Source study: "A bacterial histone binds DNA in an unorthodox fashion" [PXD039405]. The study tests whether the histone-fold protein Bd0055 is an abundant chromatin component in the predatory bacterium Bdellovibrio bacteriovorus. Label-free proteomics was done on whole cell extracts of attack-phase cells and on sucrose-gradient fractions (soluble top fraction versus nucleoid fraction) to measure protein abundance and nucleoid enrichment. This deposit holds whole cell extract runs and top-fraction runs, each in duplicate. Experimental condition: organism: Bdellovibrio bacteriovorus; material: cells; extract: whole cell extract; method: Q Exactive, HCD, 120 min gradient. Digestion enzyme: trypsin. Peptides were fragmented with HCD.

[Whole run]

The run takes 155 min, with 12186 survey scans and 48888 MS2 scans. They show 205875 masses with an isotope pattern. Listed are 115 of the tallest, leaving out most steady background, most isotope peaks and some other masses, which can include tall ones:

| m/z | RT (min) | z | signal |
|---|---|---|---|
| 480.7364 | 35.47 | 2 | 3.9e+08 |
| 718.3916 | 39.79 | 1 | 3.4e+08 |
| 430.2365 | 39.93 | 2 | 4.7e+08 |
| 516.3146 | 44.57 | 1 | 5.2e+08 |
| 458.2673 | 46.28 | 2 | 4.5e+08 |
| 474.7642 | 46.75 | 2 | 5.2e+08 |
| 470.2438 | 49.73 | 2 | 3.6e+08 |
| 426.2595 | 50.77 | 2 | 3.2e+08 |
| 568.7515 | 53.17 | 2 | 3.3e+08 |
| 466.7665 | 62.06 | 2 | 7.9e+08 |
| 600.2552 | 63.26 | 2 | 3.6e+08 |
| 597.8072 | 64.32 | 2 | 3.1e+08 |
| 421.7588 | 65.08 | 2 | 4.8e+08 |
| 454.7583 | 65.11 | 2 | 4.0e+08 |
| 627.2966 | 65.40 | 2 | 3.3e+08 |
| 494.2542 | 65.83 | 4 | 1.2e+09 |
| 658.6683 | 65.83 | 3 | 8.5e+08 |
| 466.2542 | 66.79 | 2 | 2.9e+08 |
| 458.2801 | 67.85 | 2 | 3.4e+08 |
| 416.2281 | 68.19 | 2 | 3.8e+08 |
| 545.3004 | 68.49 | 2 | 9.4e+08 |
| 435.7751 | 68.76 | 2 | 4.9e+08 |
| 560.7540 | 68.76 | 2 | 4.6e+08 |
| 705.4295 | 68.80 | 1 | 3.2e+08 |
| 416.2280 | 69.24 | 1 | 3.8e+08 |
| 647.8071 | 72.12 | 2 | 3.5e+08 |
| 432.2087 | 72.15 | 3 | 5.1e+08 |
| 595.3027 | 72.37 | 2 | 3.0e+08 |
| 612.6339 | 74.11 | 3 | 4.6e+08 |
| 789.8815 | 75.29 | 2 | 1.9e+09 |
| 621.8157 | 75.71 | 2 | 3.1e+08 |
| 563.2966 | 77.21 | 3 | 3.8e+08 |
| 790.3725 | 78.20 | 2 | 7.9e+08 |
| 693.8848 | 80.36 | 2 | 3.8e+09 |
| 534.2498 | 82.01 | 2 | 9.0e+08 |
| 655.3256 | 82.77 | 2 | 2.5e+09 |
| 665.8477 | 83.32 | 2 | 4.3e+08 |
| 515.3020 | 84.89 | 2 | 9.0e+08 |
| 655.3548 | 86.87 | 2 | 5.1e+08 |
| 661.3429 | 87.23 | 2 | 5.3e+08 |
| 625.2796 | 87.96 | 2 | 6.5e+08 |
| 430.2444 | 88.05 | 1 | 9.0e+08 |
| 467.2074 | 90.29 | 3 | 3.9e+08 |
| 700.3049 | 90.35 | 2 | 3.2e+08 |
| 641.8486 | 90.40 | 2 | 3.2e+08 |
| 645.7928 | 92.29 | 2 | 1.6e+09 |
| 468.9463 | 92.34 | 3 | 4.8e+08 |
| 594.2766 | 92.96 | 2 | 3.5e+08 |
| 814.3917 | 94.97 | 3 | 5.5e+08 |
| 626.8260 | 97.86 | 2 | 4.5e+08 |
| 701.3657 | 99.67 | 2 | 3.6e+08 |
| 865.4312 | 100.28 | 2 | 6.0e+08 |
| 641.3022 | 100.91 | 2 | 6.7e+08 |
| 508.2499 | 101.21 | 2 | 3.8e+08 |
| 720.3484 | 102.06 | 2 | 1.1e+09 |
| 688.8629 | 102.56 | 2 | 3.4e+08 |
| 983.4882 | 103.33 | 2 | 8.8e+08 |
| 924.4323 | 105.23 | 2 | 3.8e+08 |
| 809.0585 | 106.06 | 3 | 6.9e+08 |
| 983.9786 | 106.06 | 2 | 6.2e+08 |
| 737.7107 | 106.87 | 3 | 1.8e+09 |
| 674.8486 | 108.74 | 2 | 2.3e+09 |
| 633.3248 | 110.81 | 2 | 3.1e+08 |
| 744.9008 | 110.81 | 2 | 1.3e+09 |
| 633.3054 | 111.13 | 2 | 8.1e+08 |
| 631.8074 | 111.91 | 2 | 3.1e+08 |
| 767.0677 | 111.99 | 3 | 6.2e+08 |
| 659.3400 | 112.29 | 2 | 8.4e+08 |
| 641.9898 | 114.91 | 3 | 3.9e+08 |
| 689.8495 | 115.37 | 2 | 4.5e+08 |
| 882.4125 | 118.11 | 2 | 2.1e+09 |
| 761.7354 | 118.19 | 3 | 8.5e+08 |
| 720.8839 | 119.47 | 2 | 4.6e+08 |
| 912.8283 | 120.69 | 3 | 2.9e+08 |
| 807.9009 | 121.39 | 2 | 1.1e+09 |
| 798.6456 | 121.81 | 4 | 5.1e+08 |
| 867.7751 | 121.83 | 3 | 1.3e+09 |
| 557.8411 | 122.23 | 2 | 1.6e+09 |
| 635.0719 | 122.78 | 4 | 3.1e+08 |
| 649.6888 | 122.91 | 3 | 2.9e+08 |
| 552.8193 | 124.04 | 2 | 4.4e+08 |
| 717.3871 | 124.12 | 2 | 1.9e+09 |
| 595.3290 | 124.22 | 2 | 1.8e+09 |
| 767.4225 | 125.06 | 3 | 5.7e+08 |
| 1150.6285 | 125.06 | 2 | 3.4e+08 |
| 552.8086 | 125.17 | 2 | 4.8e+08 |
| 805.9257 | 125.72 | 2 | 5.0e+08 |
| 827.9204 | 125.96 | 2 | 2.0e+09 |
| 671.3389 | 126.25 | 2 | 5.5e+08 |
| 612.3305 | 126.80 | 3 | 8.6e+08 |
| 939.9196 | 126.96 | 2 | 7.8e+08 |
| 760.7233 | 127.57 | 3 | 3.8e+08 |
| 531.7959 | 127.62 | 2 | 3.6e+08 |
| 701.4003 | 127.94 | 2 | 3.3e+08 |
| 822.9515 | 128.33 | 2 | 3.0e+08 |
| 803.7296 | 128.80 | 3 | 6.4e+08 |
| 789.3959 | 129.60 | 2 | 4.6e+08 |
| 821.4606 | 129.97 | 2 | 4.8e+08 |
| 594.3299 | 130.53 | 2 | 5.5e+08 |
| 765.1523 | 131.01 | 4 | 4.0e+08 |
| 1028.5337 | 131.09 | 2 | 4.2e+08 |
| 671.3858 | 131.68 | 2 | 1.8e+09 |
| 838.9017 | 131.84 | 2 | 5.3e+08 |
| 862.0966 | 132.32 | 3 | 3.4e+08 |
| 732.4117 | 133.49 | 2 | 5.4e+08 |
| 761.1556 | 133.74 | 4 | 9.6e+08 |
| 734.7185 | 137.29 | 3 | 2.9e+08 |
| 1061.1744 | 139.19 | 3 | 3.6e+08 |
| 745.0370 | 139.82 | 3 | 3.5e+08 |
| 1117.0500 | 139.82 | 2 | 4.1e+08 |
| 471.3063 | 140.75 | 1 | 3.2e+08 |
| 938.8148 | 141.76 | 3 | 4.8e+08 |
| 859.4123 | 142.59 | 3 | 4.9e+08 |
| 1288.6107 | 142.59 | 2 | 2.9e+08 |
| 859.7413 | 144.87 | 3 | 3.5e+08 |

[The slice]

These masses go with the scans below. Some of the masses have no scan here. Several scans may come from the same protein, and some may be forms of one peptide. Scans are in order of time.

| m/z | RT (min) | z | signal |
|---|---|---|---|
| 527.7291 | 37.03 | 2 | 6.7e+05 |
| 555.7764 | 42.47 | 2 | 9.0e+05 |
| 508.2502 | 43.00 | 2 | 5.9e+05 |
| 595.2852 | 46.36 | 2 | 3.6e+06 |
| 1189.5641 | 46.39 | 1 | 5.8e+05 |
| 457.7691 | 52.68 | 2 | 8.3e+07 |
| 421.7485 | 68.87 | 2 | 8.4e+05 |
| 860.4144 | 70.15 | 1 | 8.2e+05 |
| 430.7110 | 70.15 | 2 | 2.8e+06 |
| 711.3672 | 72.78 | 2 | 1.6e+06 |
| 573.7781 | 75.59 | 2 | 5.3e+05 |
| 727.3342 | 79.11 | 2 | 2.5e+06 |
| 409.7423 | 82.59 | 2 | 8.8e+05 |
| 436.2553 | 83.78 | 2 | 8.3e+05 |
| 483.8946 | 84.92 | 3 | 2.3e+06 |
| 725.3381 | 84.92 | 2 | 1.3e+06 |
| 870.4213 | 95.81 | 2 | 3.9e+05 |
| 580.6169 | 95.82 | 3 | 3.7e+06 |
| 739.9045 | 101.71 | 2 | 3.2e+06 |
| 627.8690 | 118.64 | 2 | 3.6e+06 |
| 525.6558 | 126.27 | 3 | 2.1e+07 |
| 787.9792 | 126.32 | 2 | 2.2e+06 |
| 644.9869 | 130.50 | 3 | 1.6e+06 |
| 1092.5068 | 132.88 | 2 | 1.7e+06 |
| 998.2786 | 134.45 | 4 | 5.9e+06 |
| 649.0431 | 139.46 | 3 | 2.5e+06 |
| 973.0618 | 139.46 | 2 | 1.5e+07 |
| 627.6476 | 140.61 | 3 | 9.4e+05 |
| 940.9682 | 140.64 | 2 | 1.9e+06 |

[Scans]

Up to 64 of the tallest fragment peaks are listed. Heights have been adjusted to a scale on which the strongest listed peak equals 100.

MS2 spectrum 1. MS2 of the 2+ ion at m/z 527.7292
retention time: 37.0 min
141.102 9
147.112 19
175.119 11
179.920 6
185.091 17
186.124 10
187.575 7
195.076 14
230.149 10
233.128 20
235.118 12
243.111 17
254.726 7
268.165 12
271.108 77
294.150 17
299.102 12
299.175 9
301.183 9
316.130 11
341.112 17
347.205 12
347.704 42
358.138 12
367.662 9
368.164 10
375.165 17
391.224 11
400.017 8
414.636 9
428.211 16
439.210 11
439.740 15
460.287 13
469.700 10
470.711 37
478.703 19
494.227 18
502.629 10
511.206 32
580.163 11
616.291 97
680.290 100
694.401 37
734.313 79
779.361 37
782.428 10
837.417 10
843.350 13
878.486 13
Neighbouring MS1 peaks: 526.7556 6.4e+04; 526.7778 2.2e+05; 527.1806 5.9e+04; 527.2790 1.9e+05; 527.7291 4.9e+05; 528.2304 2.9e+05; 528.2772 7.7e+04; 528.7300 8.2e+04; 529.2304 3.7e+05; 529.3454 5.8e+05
ID: NPYGEEAM(ox)K (secure)
Source protein: Putative lipoprotein (Bd0296, Q6MR05)
Fragment ions: y1 147.112, y2 294.150, y4 494.227, y6 680.290, y7 843.350, y8²⁺ 470.711, b3 375.165, y2-CH4SO 230.149, y6-CH4SO 616.291, b2-NH3 195.076, b3-NH3 358.138

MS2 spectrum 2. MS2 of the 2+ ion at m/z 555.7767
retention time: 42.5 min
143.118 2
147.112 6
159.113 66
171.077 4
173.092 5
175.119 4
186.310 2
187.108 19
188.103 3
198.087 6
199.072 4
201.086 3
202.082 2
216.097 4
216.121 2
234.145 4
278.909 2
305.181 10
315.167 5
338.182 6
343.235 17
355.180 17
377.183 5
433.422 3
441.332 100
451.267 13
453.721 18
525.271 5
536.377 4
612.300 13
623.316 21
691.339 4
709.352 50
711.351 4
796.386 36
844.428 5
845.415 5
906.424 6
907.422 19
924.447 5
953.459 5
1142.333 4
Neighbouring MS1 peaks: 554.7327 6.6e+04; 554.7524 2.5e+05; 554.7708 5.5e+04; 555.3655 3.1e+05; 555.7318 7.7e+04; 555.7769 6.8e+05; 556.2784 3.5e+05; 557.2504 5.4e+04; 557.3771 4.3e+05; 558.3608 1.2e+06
ID: SVQSPSGYASK (secure)
Source protein: Putative lipoprotein (Bd0296, Q6MR05)
Fragment ions: y1 147.112, y2 234.145, y3 305.181, y5 525.271, y6 612.300, y7 709.352, y7²⁺ 355.180, y8 796.386, y9 924.447, b2 187.108, b3 315.167, y7-H2O 691.339, y9-H2O 906.424, y9-NH3 907.422, y9-H2O²⁺ 453.721, a2 159.113, QS-CO internal 188.103, QS-H2O internal 198.087, QS internal 216.097

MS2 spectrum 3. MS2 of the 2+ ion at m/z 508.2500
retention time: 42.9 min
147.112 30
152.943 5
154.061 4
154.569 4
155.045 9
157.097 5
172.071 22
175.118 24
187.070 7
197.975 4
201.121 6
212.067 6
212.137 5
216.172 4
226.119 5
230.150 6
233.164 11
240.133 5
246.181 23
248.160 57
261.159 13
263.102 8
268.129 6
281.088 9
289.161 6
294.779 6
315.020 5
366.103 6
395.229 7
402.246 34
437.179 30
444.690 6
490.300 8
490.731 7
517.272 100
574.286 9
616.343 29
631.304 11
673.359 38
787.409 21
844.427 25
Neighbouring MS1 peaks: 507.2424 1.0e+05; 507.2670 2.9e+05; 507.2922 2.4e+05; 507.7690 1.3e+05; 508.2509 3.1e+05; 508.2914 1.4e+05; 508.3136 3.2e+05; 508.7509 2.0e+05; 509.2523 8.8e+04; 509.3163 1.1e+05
ID: GNGNGVDLNR (secure)
Source protein: Putative carboxypeptidase (Bd1776, Q6MM67)
Fragment ions: y1 175.118, y2 289.161, y3 402.246, y4 517.272, y5 616.343, y6 673.359, y7 787.409, y8 844.427, b2 172.071, b2-H2O 154.061, b2-NH3 155.045, b3-NH3 212.067, GV internal 157.097

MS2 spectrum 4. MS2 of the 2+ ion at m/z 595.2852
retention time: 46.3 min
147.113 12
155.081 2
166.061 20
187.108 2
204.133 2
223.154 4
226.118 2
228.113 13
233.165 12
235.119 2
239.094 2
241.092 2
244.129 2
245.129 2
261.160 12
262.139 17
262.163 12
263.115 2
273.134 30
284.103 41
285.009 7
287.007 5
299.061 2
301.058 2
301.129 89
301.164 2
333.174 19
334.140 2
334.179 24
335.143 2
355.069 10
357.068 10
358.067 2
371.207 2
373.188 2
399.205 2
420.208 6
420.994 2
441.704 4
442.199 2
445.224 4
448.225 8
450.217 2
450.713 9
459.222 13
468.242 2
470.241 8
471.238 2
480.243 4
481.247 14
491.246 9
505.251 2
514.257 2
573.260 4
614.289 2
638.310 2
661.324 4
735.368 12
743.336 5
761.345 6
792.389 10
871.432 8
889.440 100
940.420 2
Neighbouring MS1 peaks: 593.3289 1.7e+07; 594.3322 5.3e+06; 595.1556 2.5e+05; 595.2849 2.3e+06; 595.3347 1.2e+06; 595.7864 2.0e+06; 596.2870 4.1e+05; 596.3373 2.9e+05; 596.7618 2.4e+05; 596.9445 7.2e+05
ID: YHPGPFAGSEK (secure)
Source protein: Putative carboxypeptidase (Bd1776, Q6MM67)
Fragment ions: y1 147.113, y4 420.208, y5 491.246, y6 638.310, y7 735.368, y8 792.389, y9 889.440, y9²⁺ 445.224, b2 301.129, y9-H2O 871.432, a2 273.134, PG internal 155.081, HP internal 235.119, PF internal 245.129, GPFA internal 373.188, PGPF internal 399.205, PGPFA internal 470.241

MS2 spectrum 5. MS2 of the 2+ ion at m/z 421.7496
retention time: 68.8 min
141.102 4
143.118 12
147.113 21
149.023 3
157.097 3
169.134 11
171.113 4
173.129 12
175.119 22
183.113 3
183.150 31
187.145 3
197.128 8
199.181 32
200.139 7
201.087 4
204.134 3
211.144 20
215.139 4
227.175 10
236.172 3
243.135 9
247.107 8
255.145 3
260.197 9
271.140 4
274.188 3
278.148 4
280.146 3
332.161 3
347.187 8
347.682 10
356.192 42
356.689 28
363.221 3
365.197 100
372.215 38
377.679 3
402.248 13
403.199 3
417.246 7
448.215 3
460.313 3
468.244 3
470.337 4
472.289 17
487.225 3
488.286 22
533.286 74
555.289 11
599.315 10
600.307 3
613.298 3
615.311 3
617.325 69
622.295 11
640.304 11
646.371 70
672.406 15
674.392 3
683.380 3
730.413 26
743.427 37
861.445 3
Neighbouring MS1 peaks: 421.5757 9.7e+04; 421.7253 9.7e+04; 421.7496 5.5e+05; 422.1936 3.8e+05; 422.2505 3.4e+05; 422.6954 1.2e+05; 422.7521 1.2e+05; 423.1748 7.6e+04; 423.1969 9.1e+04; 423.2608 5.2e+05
ID: VPLMQVR (secure)
Source protein: Putative lipoprotein (Bd0296, Q6MR05)
Fragment ions: y1 175.119, y2 274.188, y3 402.248, y4 533.286, y5 646.371, y6 743.427, y6²⁺ 372.215, b2 197.128, a2 169.134

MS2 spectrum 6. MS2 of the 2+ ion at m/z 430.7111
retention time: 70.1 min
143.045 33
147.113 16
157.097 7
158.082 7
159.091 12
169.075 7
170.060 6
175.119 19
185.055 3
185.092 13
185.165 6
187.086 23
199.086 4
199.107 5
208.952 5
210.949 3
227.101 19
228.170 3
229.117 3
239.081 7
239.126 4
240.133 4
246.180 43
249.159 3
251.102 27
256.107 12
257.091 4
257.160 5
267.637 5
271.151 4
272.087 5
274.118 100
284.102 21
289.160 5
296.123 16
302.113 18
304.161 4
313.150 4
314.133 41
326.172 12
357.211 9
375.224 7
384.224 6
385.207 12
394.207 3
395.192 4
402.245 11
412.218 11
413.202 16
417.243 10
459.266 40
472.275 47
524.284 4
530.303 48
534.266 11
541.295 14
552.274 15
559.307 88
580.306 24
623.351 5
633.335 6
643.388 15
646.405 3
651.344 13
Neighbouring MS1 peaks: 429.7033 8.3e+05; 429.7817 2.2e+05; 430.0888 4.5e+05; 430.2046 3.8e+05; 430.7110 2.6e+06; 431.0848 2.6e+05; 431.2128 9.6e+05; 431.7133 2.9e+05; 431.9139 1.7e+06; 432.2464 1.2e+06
ID: DWSPEVK (secure)
Source protein: Putative carboxypeptidase (Bd1776, Q6MM67)
Fragment ions: y1 147.113, y2 246.180, y3 375.224, y4 472.275, y5 559.307, b2 302.113, y2-H2O 228.170, y3-H2O 357.211, y5-H2O 541.295, y5-H2O²⁺ 271.151, b2-H2O 284.102, a2 274.118, SPE-H2O internal 296.123, SPE internal 314.133, PEV internal 326.172, SPEV internal 413.202, W immonium 159.091

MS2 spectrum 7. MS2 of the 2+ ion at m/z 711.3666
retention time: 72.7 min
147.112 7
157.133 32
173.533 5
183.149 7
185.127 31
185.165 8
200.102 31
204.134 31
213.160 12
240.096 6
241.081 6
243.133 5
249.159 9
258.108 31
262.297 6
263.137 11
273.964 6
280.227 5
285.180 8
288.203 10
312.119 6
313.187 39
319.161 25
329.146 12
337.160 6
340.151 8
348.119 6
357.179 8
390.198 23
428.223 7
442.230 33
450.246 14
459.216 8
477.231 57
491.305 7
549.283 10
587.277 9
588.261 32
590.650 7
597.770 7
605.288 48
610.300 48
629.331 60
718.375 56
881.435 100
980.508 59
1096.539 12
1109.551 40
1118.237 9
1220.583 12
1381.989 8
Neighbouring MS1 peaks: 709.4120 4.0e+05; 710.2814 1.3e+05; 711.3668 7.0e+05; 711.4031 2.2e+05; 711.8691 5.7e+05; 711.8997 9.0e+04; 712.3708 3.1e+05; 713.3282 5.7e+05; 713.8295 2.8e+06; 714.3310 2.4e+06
ID: LAQEVYIQSADGK (secure)
Source protein: Putative lipoprotein (Bd0296, Q6MR05)
Fragment ions: y1 147.112, y2 204.134, y3 319.161, y4 390.198, y5 477.231, y6 605.288, y7 718.375, y8 881.435, y9 980.508, y10 1109.551, b2 185.127, b3 313.187, b4 442.230, y5-H2O 459.216, y6-H2O 587.277, y6-NH3 588.261, y11-NH3 1220.583, y11-H2O²⁺ 610.300, a2 157.133, AQ internal 200.102, QE-H2O internal 240.096, QE internal 258.108, VY internal 263.137, AQE internal 329.146

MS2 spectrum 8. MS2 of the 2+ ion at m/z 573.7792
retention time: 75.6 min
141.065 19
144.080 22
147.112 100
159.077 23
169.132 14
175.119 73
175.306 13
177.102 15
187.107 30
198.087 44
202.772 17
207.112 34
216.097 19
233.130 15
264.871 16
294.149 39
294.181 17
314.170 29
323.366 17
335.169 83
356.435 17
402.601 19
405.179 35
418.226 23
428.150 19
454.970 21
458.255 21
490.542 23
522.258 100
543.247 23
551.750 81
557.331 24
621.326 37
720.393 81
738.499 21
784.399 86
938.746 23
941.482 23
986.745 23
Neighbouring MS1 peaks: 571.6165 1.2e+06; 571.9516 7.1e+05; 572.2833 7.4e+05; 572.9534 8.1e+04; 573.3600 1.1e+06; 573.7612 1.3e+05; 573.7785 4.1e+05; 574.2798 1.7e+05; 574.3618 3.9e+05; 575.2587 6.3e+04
ID: ASGFYVVEM(ox)K (secure)
Source protein: Putative lipoprotein (Bd0296, Q6MR05)
Fragment ions: y1 147.112, y2 294.149, y4 522.258, y5 621.326, b2 159.077, b3 216.097, y3-H2O 405.179, y5-CH4SO 557.331, y6-CH4SO 720.393, b2-H2O 141.065, b3-H2O 198.087

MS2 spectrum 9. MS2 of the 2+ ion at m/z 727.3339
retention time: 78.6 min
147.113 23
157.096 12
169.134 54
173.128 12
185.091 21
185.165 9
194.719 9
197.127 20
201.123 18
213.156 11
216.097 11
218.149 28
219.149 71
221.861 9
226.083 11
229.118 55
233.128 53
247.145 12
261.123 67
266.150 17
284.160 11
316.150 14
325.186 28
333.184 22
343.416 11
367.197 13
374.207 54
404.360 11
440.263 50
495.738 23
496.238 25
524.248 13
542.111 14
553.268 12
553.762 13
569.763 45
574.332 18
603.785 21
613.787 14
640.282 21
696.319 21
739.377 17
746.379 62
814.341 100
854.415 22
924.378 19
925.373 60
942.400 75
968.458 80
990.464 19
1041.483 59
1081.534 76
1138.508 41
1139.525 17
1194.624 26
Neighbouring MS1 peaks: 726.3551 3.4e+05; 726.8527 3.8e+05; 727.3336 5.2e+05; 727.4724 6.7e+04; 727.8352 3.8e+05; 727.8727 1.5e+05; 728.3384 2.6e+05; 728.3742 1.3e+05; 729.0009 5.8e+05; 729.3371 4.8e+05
ID: LDSPVQSSC(cam)FDAK (secure)
Source protein: Putative lipoprotein (Bd0296, Q6MR05)
Fragment ions: y1 147.113, y2 218.149, y5 640.282, y7 814.341, y8 942.400, y10 1138.508, y10²⁺ 569.763, b2 229.118, b3 316.150, y8-H2O 924.378, y8-NH3 925.373, a2 201.123, SPV-H2O internal 266.150, SPV internal 284.160, PVQ internal 325.186

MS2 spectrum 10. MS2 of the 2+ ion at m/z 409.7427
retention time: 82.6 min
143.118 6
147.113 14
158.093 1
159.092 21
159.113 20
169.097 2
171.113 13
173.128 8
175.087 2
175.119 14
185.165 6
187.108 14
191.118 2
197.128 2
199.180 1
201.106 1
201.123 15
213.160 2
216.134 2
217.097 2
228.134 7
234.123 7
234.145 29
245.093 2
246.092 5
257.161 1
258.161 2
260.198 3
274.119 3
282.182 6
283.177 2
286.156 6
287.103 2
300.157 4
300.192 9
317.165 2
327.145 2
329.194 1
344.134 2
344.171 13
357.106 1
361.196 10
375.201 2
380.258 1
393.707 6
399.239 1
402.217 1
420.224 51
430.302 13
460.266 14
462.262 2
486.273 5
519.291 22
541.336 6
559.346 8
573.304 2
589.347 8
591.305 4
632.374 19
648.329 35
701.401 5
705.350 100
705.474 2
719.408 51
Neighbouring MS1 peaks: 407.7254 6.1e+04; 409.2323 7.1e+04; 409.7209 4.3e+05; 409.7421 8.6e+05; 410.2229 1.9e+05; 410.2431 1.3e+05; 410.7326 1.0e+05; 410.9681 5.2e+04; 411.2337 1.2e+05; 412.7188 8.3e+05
ID: VSLVWSK (secure)
Source protein: Putative lipoprotein (Bd0296, Q6MR05)
Fragment ions: y1 147.113, y2 234.145, y3 420.224, y4 519.291, y5 632.374, y6 719.408, b2 187.108, b3 300.192, y2-H2O 216.134, y3-H2O 402.217, y6-H2O 701.401, b2-H2O 169.097, b3-H2O 282.182, a2 159.113, SL-CO internal 173.128, LV-CO internal 185.165, SL internal 201.123, LV internal 213.160, VW-CO internal 258.161, WS internal 274.119, VW internal 286.156, LVW internal 399.239, SLVW internal 486.273, W immonium 159.092
Probably mixed in: LGGMVWR, 2+, precursor 409.72. Ions: b2 171.113, y1 175.119, b3 228.134, y2 361.196, y3 460.266, y4 591.305, y5 648.329, y6 705.350

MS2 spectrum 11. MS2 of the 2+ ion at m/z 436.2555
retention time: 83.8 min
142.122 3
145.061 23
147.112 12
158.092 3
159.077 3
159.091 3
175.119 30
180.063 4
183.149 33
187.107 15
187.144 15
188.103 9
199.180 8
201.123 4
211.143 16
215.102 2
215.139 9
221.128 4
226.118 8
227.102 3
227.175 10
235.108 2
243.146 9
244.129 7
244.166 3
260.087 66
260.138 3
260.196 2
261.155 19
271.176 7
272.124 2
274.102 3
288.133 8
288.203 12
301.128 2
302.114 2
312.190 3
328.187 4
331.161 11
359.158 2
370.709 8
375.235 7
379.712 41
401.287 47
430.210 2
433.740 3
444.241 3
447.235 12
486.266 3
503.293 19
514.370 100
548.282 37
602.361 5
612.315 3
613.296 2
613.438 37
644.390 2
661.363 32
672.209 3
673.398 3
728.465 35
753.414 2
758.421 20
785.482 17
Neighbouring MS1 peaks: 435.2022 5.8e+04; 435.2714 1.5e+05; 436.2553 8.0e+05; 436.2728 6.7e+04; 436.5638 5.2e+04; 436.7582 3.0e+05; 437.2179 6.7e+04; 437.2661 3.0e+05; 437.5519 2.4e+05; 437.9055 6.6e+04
ID: LPLTWNK (secure)
Source protein: Putative lipoprotein (Bd0296, Q6MR05)
Fragment ions: y1 147.112, y2 261.155, y3 447.235, y4 548.282, y5 661.363, y6 758.421, y6²⁺ 379.712, b2 211.143, y2-H2O 243.146, y2-NH3 244.129, y3-NH3 430.210, y6-H2O²⁺ 370.709, a2 183.149, PLT internal 312.190, PLTWN internal 612.315, W immonium 159.091
Probably mixed in: SADFSEAVQTVR, 3+, precursor 437.22. Ions: b2 159.077, y1 175.119, b3 274.102, y3 375.235, y4 503.293, y5 602.361, y6 673.398

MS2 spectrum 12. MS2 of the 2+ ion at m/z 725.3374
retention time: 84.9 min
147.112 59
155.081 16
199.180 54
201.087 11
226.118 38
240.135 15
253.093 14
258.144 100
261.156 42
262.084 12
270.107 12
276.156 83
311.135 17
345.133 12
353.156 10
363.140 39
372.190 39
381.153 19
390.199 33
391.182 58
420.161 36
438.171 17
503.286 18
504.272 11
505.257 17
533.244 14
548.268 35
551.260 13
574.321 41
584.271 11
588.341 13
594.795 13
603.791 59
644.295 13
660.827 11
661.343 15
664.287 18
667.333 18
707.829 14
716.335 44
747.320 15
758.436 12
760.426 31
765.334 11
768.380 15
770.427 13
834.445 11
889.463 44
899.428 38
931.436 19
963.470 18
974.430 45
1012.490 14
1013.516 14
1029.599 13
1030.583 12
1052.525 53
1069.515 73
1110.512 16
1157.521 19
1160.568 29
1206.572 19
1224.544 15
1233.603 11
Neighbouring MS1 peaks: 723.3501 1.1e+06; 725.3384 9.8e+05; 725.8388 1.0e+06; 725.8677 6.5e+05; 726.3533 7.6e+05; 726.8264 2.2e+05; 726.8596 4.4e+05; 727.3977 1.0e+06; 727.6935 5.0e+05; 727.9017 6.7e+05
ID: ENHGLMTYLDEK (secure)
Source protein: Putative carboxypeptidase (Bd1776, Q6MM67)
Fragment ions: y1 147.112, y2 276.156, y3 391.182, y4 504.272, y5 667.333, y6 768.380, y7 899.428, y8 1012.490, y9 1069.515, y10 1206.572, y10²⁺ 603.791, y11²⁺ 660.827, b3 381.153, b4 438.171, b5 551.260, y2-H2O 258.144, y10-H2O²⁺ 594.795, b3-H2O 363.140, b4-H2O 420.161, b5-H2O 533.244, b6-H2O 664.287, b7-H2O 765.334, a3 353.156, p-H2O²⁺ 716.335
Probably mixed in: LLNM(ox)EM(ox)LAIENK, 2+, precursor 725.87. Ions: y2 261.156, y3 390.199, y4 503.286, y5 574.321, y7 834.445, y9 1110.512

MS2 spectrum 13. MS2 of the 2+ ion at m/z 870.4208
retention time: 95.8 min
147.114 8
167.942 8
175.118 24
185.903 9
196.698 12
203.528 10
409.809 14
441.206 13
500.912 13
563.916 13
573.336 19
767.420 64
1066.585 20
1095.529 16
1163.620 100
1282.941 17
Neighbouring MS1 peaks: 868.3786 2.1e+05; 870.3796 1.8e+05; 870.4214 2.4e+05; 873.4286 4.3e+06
ID: SGETDSPWLGHAVLDR (probable)
Source protein: Putative lipoprotein (Bd0296, Q6MR05)
Fragment ions: y1 175.118, y5 573.336, y7 767.420, y9 1066.585, y10 1163.620

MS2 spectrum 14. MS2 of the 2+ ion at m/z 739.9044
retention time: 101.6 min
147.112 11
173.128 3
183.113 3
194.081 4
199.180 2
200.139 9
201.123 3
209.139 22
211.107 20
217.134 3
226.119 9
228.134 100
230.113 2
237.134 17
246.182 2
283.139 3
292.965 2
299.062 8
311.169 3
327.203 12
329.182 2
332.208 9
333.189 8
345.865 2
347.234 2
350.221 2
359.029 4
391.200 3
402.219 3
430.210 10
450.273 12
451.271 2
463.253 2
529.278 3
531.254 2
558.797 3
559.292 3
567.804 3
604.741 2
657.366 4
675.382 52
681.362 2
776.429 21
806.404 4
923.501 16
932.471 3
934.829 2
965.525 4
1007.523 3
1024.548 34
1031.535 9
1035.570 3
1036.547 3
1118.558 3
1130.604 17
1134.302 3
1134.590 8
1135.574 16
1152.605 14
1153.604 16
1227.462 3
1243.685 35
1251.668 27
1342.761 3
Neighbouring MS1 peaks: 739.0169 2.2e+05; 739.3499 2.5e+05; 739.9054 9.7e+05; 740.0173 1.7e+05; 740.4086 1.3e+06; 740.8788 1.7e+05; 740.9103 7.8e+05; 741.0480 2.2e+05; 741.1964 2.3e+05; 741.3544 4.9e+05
ID: VQVQTFTPQGFVK (secure)
Source protein: Putative lipoprotein (Bd0296, Q6MR05)
Fragment ions: y1 147.112, y2 246.182, y4 450.273, y6 675.382, y7 776.429, y8 923.501, y9 1024.548, y10 1152.605, y11 1251.668, b2 228.134, b3 327.203, y9-NH3 1007.523, y10-H2O 1134.590, y10-NH3 1135.574, y10-H2O²⁺ 567.804, y12-H2O²⁺ 681.362, b2-NH3 211.107, a2 200.139, PQ internal 226.119, QT internal 230.113, PQG internal 283.139, VQT-H2O internal 311.169, VQT internal 329.182, PQGF internal 430.210, PQGFV internal 529.278, y10+i 1153.604

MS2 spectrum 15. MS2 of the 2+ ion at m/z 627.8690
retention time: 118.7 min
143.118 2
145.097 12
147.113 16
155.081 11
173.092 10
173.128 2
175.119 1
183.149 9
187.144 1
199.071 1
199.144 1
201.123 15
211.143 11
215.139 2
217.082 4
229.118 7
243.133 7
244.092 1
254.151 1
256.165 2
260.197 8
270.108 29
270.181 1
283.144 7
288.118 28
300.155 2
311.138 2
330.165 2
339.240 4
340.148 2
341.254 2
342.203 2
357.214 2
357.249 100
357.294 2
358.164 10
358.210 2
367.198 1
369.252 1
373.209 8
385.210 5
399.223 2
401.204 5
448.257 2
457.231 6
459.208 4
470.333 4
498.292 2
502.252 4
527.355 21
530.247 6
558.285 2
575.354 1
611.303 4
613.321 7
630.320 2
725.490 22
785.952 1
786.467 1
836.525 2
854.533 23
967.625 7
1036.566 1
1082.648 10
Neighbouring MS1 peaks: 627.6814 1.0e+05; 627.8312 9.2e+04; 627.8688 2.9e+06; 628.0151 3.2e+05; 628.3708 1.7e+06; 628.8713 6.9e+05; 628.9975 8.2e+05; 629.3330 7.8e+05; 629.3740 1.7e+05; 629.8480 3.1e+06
ID: ATDLEVVGIPLK (secure)
Source protein: Putative lipoprotein (Bd0296, Q6MR05)
Fragment ions: y1 147.113, y2 260.197, y3 357.249, y4 470.333, y5 527.355, y7 725.490, y8 854.533, y9 967.625, y10 1082.648, b2 173.092, b3 288.118, b4 401.204, b5 530.247, y3-H2O 339.240, y8-H2O 836.525, b2-H2O 155.081, b3-H2O 270.108, b6-H2O 611.303, a2 145.097, a4 373.209, a5 502.252, IP-CO internal 183.149, TD-H2O internal 199.071, VV internal 199.144, DL-CO internal 201.123, IP internal 211.143, LE-CO internal 215.139, TD internal 217.082, DL internal 229.118, LE internal 243.133, VVG internal 256.165, VGI internal 270.181, TDL internal 330.165, LEV internal 342.203, VVGI internal 369.252, EVVG internal 385.210, DLEV internal 457.231, TDLE internal 459.208

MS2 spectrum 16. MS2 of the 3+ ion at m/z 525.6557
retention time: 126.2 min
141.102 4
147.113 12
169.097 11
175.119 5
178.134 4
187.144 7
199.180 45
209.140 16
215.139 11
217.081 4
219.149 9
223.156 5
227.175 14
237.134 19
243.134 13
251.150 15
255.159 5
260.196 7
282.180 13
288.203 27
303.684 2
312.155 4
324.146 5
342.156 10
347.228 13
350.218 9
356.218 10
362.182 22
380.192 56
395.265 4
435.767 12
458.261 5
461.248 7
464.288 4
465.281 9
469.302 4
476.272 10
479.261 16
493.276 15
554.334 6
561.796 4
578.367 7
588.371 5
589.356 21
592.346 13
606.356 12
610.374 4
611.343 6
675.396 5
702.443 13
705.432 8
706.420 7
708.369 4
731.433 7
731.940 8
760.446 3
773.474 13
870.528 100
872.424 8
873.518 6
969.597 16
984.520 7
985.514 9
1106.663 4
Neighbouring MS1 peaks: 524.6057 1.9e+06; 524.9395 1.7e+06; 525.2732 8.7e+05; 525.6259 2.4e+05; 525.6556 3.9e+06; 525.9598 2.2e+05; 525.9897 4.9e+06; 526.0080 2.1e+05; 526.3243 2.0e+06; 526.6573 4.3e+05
ID: IIEIHVPAILESLK (secure)
Source protein: Putative carboxypeptidase (Bd1776, Q6MM67)
Fragment ions: y1 147.113, y2 260.196, y3 347.228, y4 476.272, y5 589.356, y6 702.443, y7 773.474, y8 870.528, y8²⁺ 435.767, y9 969.597, y10 1106.663, y11²⁺ 610.374, y13²⁺ 731.433, b2 227.175, b3 356.218, b4 469.302, b5 606.356, b5²⁺ 303.684, b6 705.432, b8 873.518, y4-H2O 458.261, a2 199.180, a5 578.367, PA-CO internal 141.102, PA internal 169.097, HV-CO internal 209.140, IE-CO internal 215.139, ES internal 217.081, IH-CO internal 223.156, HV internal 237.134, IE internal 243.134, IH internal 251.150, PAI internal 282.180, IHV internal 350.218, EIH-H2O internal 362.182, EIH internal 380.192, PAIL internal 395.265, EIHV internal 479.261, IEIH internal 493.276, PAILES internal 611.343, y13²⁺+i 731.940

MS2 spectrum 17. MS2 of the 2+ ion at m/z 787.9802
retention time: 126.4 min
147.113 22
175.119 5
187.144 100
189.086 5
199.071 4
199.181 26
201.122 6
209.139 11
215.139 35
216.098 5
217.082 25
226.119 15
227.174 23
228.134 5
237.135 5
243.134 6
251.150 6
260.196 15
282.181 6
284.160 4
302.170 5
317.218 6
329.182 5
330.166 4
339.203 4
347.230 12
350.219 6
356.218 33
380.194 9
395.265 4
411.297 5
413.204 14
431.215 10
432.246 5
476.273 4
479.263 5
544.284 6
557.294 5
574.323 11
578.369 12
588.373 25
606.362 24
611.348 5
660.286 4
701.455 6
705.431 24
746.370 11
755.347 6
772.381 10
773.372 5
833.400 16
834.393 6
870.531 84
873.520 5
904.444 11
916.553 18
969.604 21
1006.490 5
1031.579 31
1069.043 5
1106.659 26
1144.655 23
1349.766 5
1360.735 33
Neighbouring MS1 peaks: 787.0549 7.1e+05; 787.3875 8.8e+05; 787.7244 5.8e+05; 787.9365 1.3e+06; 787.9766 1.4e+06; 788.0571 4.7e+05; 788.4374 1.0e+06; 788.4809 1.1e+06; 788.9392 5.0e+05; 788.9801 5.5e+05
Same neutral mass as scan 16, at another charge and at about the same time. Shared peaks include scan 16's b8, y1, y2, y3, y4, y8, y9 and y10.
ID: IIEIHVPAILESLK (secure)
Source protein: Putative carboxypeptidase (Bd1776, Q6MM67)
Fragment ions: y1 147.113, y2 260.196, y3 347.230, y4 476.273, y8 870.531, y9 969.604, y10 1106.659, b2 227.174, b3 356.218, b5 606.362, b6 705.431, b8 873.520, a2 199.181, a5 578.369, PAI internal 282.181, LES internal 330.166, IHV internal 350.219, EIH internal 380.194, PAIL internal 395.265, EIHV internal 479.263
Probably mixed in: TISEIDSQISQLIK, 2+, precursor 787.94. Ions: b2 215.139, b3 302.170, b4 431.215, y5 588.373, y6 701.455, y8 916.553, y9 1031.579, y10 1144.655, y12 1360.735

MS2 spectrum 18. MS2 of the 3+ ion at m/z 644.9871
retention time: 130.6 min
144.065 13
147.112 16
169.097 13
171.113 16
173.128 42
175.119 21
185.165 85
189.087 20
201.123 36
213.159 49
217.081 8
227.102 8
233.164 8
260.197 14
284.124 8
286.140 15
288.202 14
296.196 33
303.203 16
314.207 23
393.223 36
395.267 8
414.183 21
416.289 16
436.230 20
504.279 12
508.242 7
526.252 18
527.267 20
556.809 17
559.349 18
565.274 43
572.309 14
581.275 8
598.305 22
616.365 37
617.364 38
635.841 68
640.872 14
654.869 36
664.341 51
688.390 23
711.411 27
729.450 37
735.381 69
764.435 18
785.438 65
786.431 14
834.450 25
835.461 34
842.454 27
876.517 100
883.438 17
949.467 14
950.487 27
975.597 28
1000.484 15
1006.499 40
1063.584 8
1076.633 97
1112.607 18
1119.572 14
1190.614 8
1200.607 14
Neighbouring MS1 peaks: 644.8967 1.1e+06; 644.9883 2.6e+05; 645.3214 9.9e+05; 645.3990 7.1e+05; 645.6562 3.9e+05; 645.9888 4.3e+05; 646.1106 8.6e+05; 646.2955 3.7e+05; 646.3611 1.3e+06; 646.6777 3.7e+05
ID: DTPAMNIAIGDVAVENFR (secure)
Source protein: Putative lipoprotein (Bd0296, Q6MR05)
Fragment ions: y1 175.119, y3 436.230, y4 565.274, y5 664.341, y6 735.381, y7 834.450, y8 949.467, y9 1006.499, y10 1119.572, y11 1190.614, b2 217.081, a2 189.087, a3 286.140, PAMN internal 414.183, PAMNI internal 527.267, PAMNIA internal 598.305

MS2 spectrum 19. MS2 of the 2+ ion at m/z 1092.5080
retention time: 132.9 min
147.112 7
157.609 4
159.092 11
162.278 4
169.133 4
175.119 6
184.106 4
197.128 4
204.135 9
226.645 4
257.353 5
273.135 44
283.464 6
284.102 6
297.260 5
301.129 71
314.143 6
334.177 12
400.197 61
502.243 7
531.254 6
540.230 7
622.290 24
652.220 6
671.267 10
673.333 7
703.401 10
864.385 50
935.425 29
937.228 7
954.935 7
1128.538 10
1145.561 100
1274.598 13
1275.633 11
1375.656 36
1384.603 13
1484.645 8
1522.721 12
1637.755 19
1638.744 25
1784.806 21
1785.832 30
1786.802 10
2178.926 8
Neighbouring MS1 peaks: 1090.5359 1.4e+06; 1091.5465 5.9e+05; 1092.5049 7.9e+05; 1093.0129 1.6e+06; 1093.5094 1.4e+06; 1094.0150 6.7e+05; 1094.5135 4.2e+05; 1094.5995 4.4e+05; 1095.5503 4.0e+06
ID: NWVFDFTEPLAGGQSC(cam)EVK (secure)
Source protein: Putative lipoprotein (Bd0296, Q6MR05)
Fragment ions: y1 147.112, y5 622.290, y8 864.385, y9 935.425, y11 1145.561, y12 1274.598, y13 1375.656, y14 1522.721, y15 1637.755, y16 1784.806, b2 301.129, b3 400.197, y11-NH3 1128.538, b2-NH3 284.102, a2 273.135, AGGQ internal 314.143, W immonium 159.092

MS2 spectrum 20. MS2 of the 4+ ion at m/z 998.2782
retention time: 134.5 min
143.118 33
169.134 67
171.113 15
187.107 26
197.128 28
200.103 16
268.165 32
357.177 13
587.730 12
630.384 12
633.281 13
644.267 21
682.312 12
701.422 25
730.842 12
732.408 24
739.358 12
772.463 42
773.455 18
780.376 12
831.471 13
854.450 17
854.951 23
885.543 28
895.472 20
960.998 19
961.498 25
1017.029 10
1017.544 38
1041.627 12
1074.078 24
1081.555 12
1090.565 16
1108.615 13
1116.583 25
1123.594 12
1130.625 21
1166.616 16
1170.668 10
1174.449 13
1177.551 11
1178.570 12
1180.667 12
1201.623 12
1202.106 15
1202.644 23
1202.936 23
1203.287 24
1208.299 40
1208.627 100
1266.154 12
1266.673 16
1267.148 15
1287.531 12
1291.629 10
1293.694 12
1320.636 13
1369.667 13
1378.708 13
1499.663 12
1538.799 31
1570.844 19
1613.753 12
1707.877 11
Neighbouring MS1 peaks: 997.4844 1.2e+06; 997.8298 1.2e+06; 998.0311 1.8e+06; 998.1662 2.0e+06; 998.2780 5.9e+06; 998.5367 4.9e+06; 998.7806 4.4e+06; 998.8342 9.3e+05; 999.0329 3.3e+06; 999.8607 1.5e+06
ID: GLPVPAWHFNNNGPEVLILGGVHGDEVEGVIAAQELLK picked at isotope +1 (uncertain); else GLPVPAWHFNNN(deam)GPEVLILGGVHGDEVEGVIAAQELLK (outside chance); else GLPVPAWHFNN(deam)NGPEVLILGGVHGDEVEGVIAAQELLK (outside chance)
Source protein: Putative carboxypeptidase (Bd1776, Q6MM67)
Fragment ions under the best match: y5 630.384, y6 701.422, y7 772.463, y8 885.543, y10 1041.627, y11 1170.668, y15 1570.844, y16 1707.877, y16²⁺ 854.450, y19²⁺ 960.998, y20²⁺ 1017.544, y21²⁺ 1074.078, y22²⁺ 1130.625, y34³⁺ 1208.299, b2 171.113, b3 268.165, y17-NH3²⁺ 895.472, b15-NH3 1613.753, b23-NH3²⁺ 1201.623, a2 143.118, y16²⁺+i 854.951, y19²⁺+i 961.498, y34³⁺+i 1208.627

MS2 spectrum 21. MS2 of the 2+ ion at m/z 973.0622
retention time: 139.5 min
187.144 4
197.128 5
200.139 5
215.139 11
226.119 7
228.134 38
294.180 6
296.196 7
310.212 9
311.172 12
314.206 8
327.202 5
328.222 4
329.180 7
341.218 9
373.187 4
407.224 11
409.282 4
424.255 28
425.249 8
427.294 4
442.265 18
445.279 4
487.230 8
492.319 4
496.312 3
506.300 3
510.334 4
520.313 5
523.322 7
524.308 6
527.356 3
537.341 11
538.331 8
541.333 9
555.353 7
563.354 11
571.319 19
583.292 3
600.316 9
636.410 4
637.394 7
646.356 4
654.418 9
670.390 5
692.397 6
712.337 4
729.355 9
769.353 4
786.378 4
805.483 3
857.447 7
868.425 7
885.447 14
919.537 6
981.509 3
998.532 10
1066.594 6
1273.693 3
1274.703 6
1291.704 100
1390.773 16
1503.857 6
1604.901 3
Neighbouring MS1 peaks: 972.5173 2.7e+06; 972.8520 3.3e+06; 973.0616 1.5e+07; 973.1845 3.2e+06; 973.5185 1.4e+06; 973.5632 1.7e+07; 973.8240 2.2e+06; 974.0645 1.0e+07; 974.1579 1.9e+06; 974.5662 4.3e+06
ID: LNITLVPQFNLEGVIFK (secure)
Source protein: Putative carboxypeptidase (Bd1776, Q6MM67)
Fragment ions: y2 294.180, y5 563.354, y6 692.397, y7 805.483, y9 1066.594, y11 1291.704, y11²⁺ 646.356, y12 1390.773, y13 1503.857, y14 1604.901, b2 228.134, b3 341.218, b4 442.265, b5 555.353, b6 654.418, y11-H2O 1273.693, b4-H2O 424.255, b5-H2O 537.341, b6-H2O 636.410, b6-NH3 637.394, a2 200.139, a5 527.356, IT-CO internal 187.144, VP internal 197.128, IT internal 215.139, PQ internal 226.119, TLV-H2O internal 296.196, LVP internal 310.212, NIT-H2O internal 311.172, TLV internal 314.206, ITL internal 328.222, NIT internal 329.180, PQF internal 373.187, ITLV internal 427.294, PQFN internal 487.230, PQFNL internal 600.316, PQFNLE internal 729.355

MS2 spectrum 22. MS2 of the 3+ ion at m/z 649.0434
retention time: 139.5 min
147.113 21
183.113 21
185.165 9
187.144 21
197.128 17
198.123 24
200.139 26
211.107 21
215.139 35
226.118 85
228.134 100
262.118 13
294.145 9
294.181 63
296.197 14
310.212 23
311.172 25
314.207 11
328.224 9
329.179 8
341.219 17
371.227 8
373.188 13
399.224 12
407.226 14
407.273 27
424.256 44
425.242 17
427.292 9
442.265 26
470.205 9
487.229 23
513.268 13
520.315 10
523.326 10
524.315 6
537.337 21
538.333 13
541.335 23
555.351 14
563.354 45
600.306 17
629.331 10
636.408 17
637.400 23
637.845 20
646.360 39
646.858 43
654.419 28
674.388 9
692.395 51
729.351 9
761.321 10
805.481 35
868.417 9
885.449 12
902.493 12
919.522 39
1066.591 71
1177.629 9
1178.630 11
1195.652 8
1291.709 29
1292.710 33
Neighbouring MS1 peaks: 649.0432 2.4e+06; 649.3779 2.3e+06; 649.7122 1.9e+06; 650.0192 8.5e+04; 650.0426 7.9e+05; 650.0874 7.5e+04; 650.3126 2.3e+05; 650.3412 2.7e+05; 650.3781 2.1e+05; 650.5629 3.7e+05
Same neutral mass as scan 21, in a different charge state and at about the same time. Recurring here: that scan's b6, y2, y5, y6, y7, y9, y11 and y11²⁺.
ID: LNITLVPQFNLEGVIFK (secure)
Source protein: Putative carboxypeptidase (Bd1776, Q6MM67)
Fragment ions: y1 147.113, y2 294.181, y5 563.354, y6 692.395, y7 805.481, y8 919.522, y9 1066.591, y11 1291.709, y11²⁺ 646.360, b2 228.134, b3 341.219, b4 442.265, b5 555.351, b6 654.419, y6-H2O 674.388, y8-NH3 902.493, y10-NH3 1177.629, y11-NH3²⁺ 637.845, b2-NH3 211.107, b4-H2O 424.256, b4-NH3 425.242, b5-H2O 537.337, b6-H2O 636.408, a2 200.139, IT-CO internal 187.144, VP internal 197.128, PQ-CO internal 198.123, IT internal 215.139, PQ internal 226.118, FN internal 262.118, TLV-H2O internal 296.197, LVP internal 310.212, NIT-H2O internal 311.172, TLV internal 314.207, ITL internal 328.224, NIT internal 329.179, PQF internal 373.188, LEGV internal 399.224, ITLV internal 427.292, PQFN internal 487.229, y11²⁺+i 646.858, y10-NH3+i 1178.630, y11+i 1292.710

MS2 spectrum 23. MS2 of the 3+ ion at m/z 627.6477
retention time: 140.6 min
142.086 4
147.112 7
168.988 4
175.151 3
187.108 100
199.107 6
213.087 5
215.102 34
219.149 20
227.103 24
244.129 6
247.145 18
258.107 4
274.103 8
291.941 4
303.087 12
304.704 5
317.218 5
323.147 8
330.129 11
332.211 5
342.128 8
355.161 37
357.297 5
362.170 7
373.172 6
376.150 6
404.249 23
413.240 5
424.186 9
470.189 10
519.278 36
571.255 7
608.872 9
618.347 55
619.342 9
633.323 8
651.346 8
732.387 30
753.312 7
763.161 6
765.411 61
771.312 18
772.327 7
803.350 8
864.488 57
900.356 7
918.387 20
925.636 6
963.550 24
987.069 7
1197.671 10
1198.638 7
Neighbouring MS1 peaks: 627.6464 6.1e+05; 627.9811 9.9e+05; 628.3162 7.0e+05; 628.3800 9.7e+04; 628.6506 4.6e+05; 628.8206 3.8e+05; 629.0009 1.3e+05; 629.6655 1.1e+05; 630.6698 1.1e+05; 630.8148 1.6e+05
ID: DVDPEQSFVVFVDSAVK (secure)
Source protein: Putative lipoprotein (Bd0296, Q6MR05)
Fragment ions: y1 147.112, y3 317.218, y4 404.249, y5 519.278, y6 618.347, y7 765.411, y8 864.488, y9 963.550, b2 215.102, b3 330.129, b7 771.312, b8 918.387, b7-H2O 753.312, a2 187.108, PE-CO internal 199.107, DP internal 213.087, FV-CO internal 219.149, PE internal 227.103, FV internal 247.145, EQ internal 258.107, DSA internal 274.103, DPE internal 342.128, PEQ internal 355.161, FVD internal 362.170, VDSA internal 373.172, DPEQ internal 470.189

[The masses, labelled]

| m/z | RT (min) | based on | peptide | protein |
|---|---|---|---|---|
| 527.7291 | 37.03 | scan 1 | NPYGEEAM(ox)K | Putative lipoprotein (Q6MR05) |
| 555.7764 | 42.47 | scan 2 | SVQSPSGYASK | Putative lipoprotein (Q6MR05) |
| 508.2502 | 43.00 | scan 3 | GNGNGVDLNR | Putative carboxypeptidase (Q6MM67) |
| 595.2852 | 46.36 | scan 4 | YHPGPFAGSEK | Putative carboxypeptidase (Q6MM67) |
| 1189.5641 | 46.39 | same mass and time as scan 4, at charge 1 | YHPGPFAGSEK | Putative carboxypeptidase (Q6MM67) |
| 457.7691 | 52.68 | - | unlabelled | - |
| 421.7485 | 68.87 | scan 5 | VPLMQVR | Putative lipoprotein (Q6MR05) |
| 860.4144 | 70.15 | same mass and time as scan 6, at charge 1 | DWSPEVK | Putative carboxypeptidase (Q6MM67) |
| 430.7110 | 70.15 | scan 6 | DWSPEVK | Putative carboxypeptidase (Q6MM67) |
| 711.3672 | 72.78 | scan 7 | LAQEVYIQSADGK | Putative lipoprotein (Q6MR05) |
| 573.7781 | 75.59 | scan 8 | ASGFYVVEM(ox)K | Putative lipoprotein (Q6MR05) |
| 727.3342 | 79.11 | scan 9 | LDSPVQSSC(cam)FDAK | Putative lipoprotein (Q6MR05) |
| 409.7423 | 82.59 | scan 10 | VSLVWSK | Putative lipoprotein (Q6MR05) |
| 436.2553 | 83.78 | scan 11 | LPLTWNK | Putative lipoprotein (Q6MR05) |
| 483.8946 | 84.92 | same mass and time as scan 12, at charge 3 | ENHGLMTYLDEK | Putative carboxypeptidase (Q6MM67) |
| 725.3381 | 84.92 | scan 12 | ENHGLMTYLDEK | Putative carboxypeptidase (Q6MM67) |
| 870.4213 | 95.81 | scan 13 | SGETDSPWLGHAVLDR | Putative lipoprotein (Q6MR05) |
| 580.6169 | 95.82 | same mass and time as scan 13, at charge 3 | SGETDSPWLGHAVLDR | Putative lipoprotein (Q6MR05) |
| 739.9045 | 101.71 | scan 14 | VQVQTFTPQGFVK | Putative lipoprotein (Q6MR05) |
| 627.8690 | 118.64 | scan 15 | ATDLEVVGIPLK | Putative lipoprotein (Q6MR05) |
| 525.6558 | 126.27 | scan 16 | IIEIHVPAILESLK | Putative carboxypeptidase (Q6MM67) |
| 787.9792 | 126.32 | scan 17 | IIEIHVPAILESLK | Putative carboxypeptidase (Q6MM67) |
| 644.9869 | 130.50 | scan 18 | DTPAMNIAIGDVAVENFR | Putative lipoprotein (Q6MR05) |
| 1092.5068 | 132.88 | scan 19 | NWVFDFTEPLAGGQSC(cam)EVK | Putative lipoprotein (Q6MR05) |
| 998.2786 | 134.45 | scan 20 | GLPVPAWHFNNNGPEVLILGGVHGDEVEGVIAAQELLK picked at isotope +1 (uncertain) | Putative carboxypeptidase (Q6MM67) |
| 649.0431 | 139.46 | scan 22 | LNITLVPQFNLEGVIFK | Putative carboxypeptidase (Q6MM67) |
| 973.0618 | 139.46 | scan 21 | LNITLVPQFNLEGVIFK | Putative carboxypeptidase (Q6MM67) |
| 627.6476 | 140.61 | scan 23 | DVDPEQSFVVFVDSAVK | Putative lipoprotein (Q6MR05) |
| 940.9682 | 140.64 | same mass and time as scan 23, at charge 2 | DVDPEQSFVVFVDSAVK | Putative lipoprotein (Q6MR05) |

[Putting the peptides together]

- Scans 1, 2, 5, 7, 8, 9, 10, 11, 13, 14, 15, 18, 19 and 23: 14 peptides of Putative lipoprotein (Bd0296, Q6MR05). These scans cover residues 19-31, 52-64, 75-93, 118-134, 200-217, 263-275, 399-407, 425-446, 575-590, 638-644 and 671-695 of its 1822 residues.
- Scans 3, 4, 6, 12, 16, 17, 20, 21 and 22: 7 peptides of Putative carboxypeptidase (Bd1776, Q6MM67). These scans cover residues 12-49, 59-75, 78-87, 93-99, 103-125 and 199-212 of its 215 residues.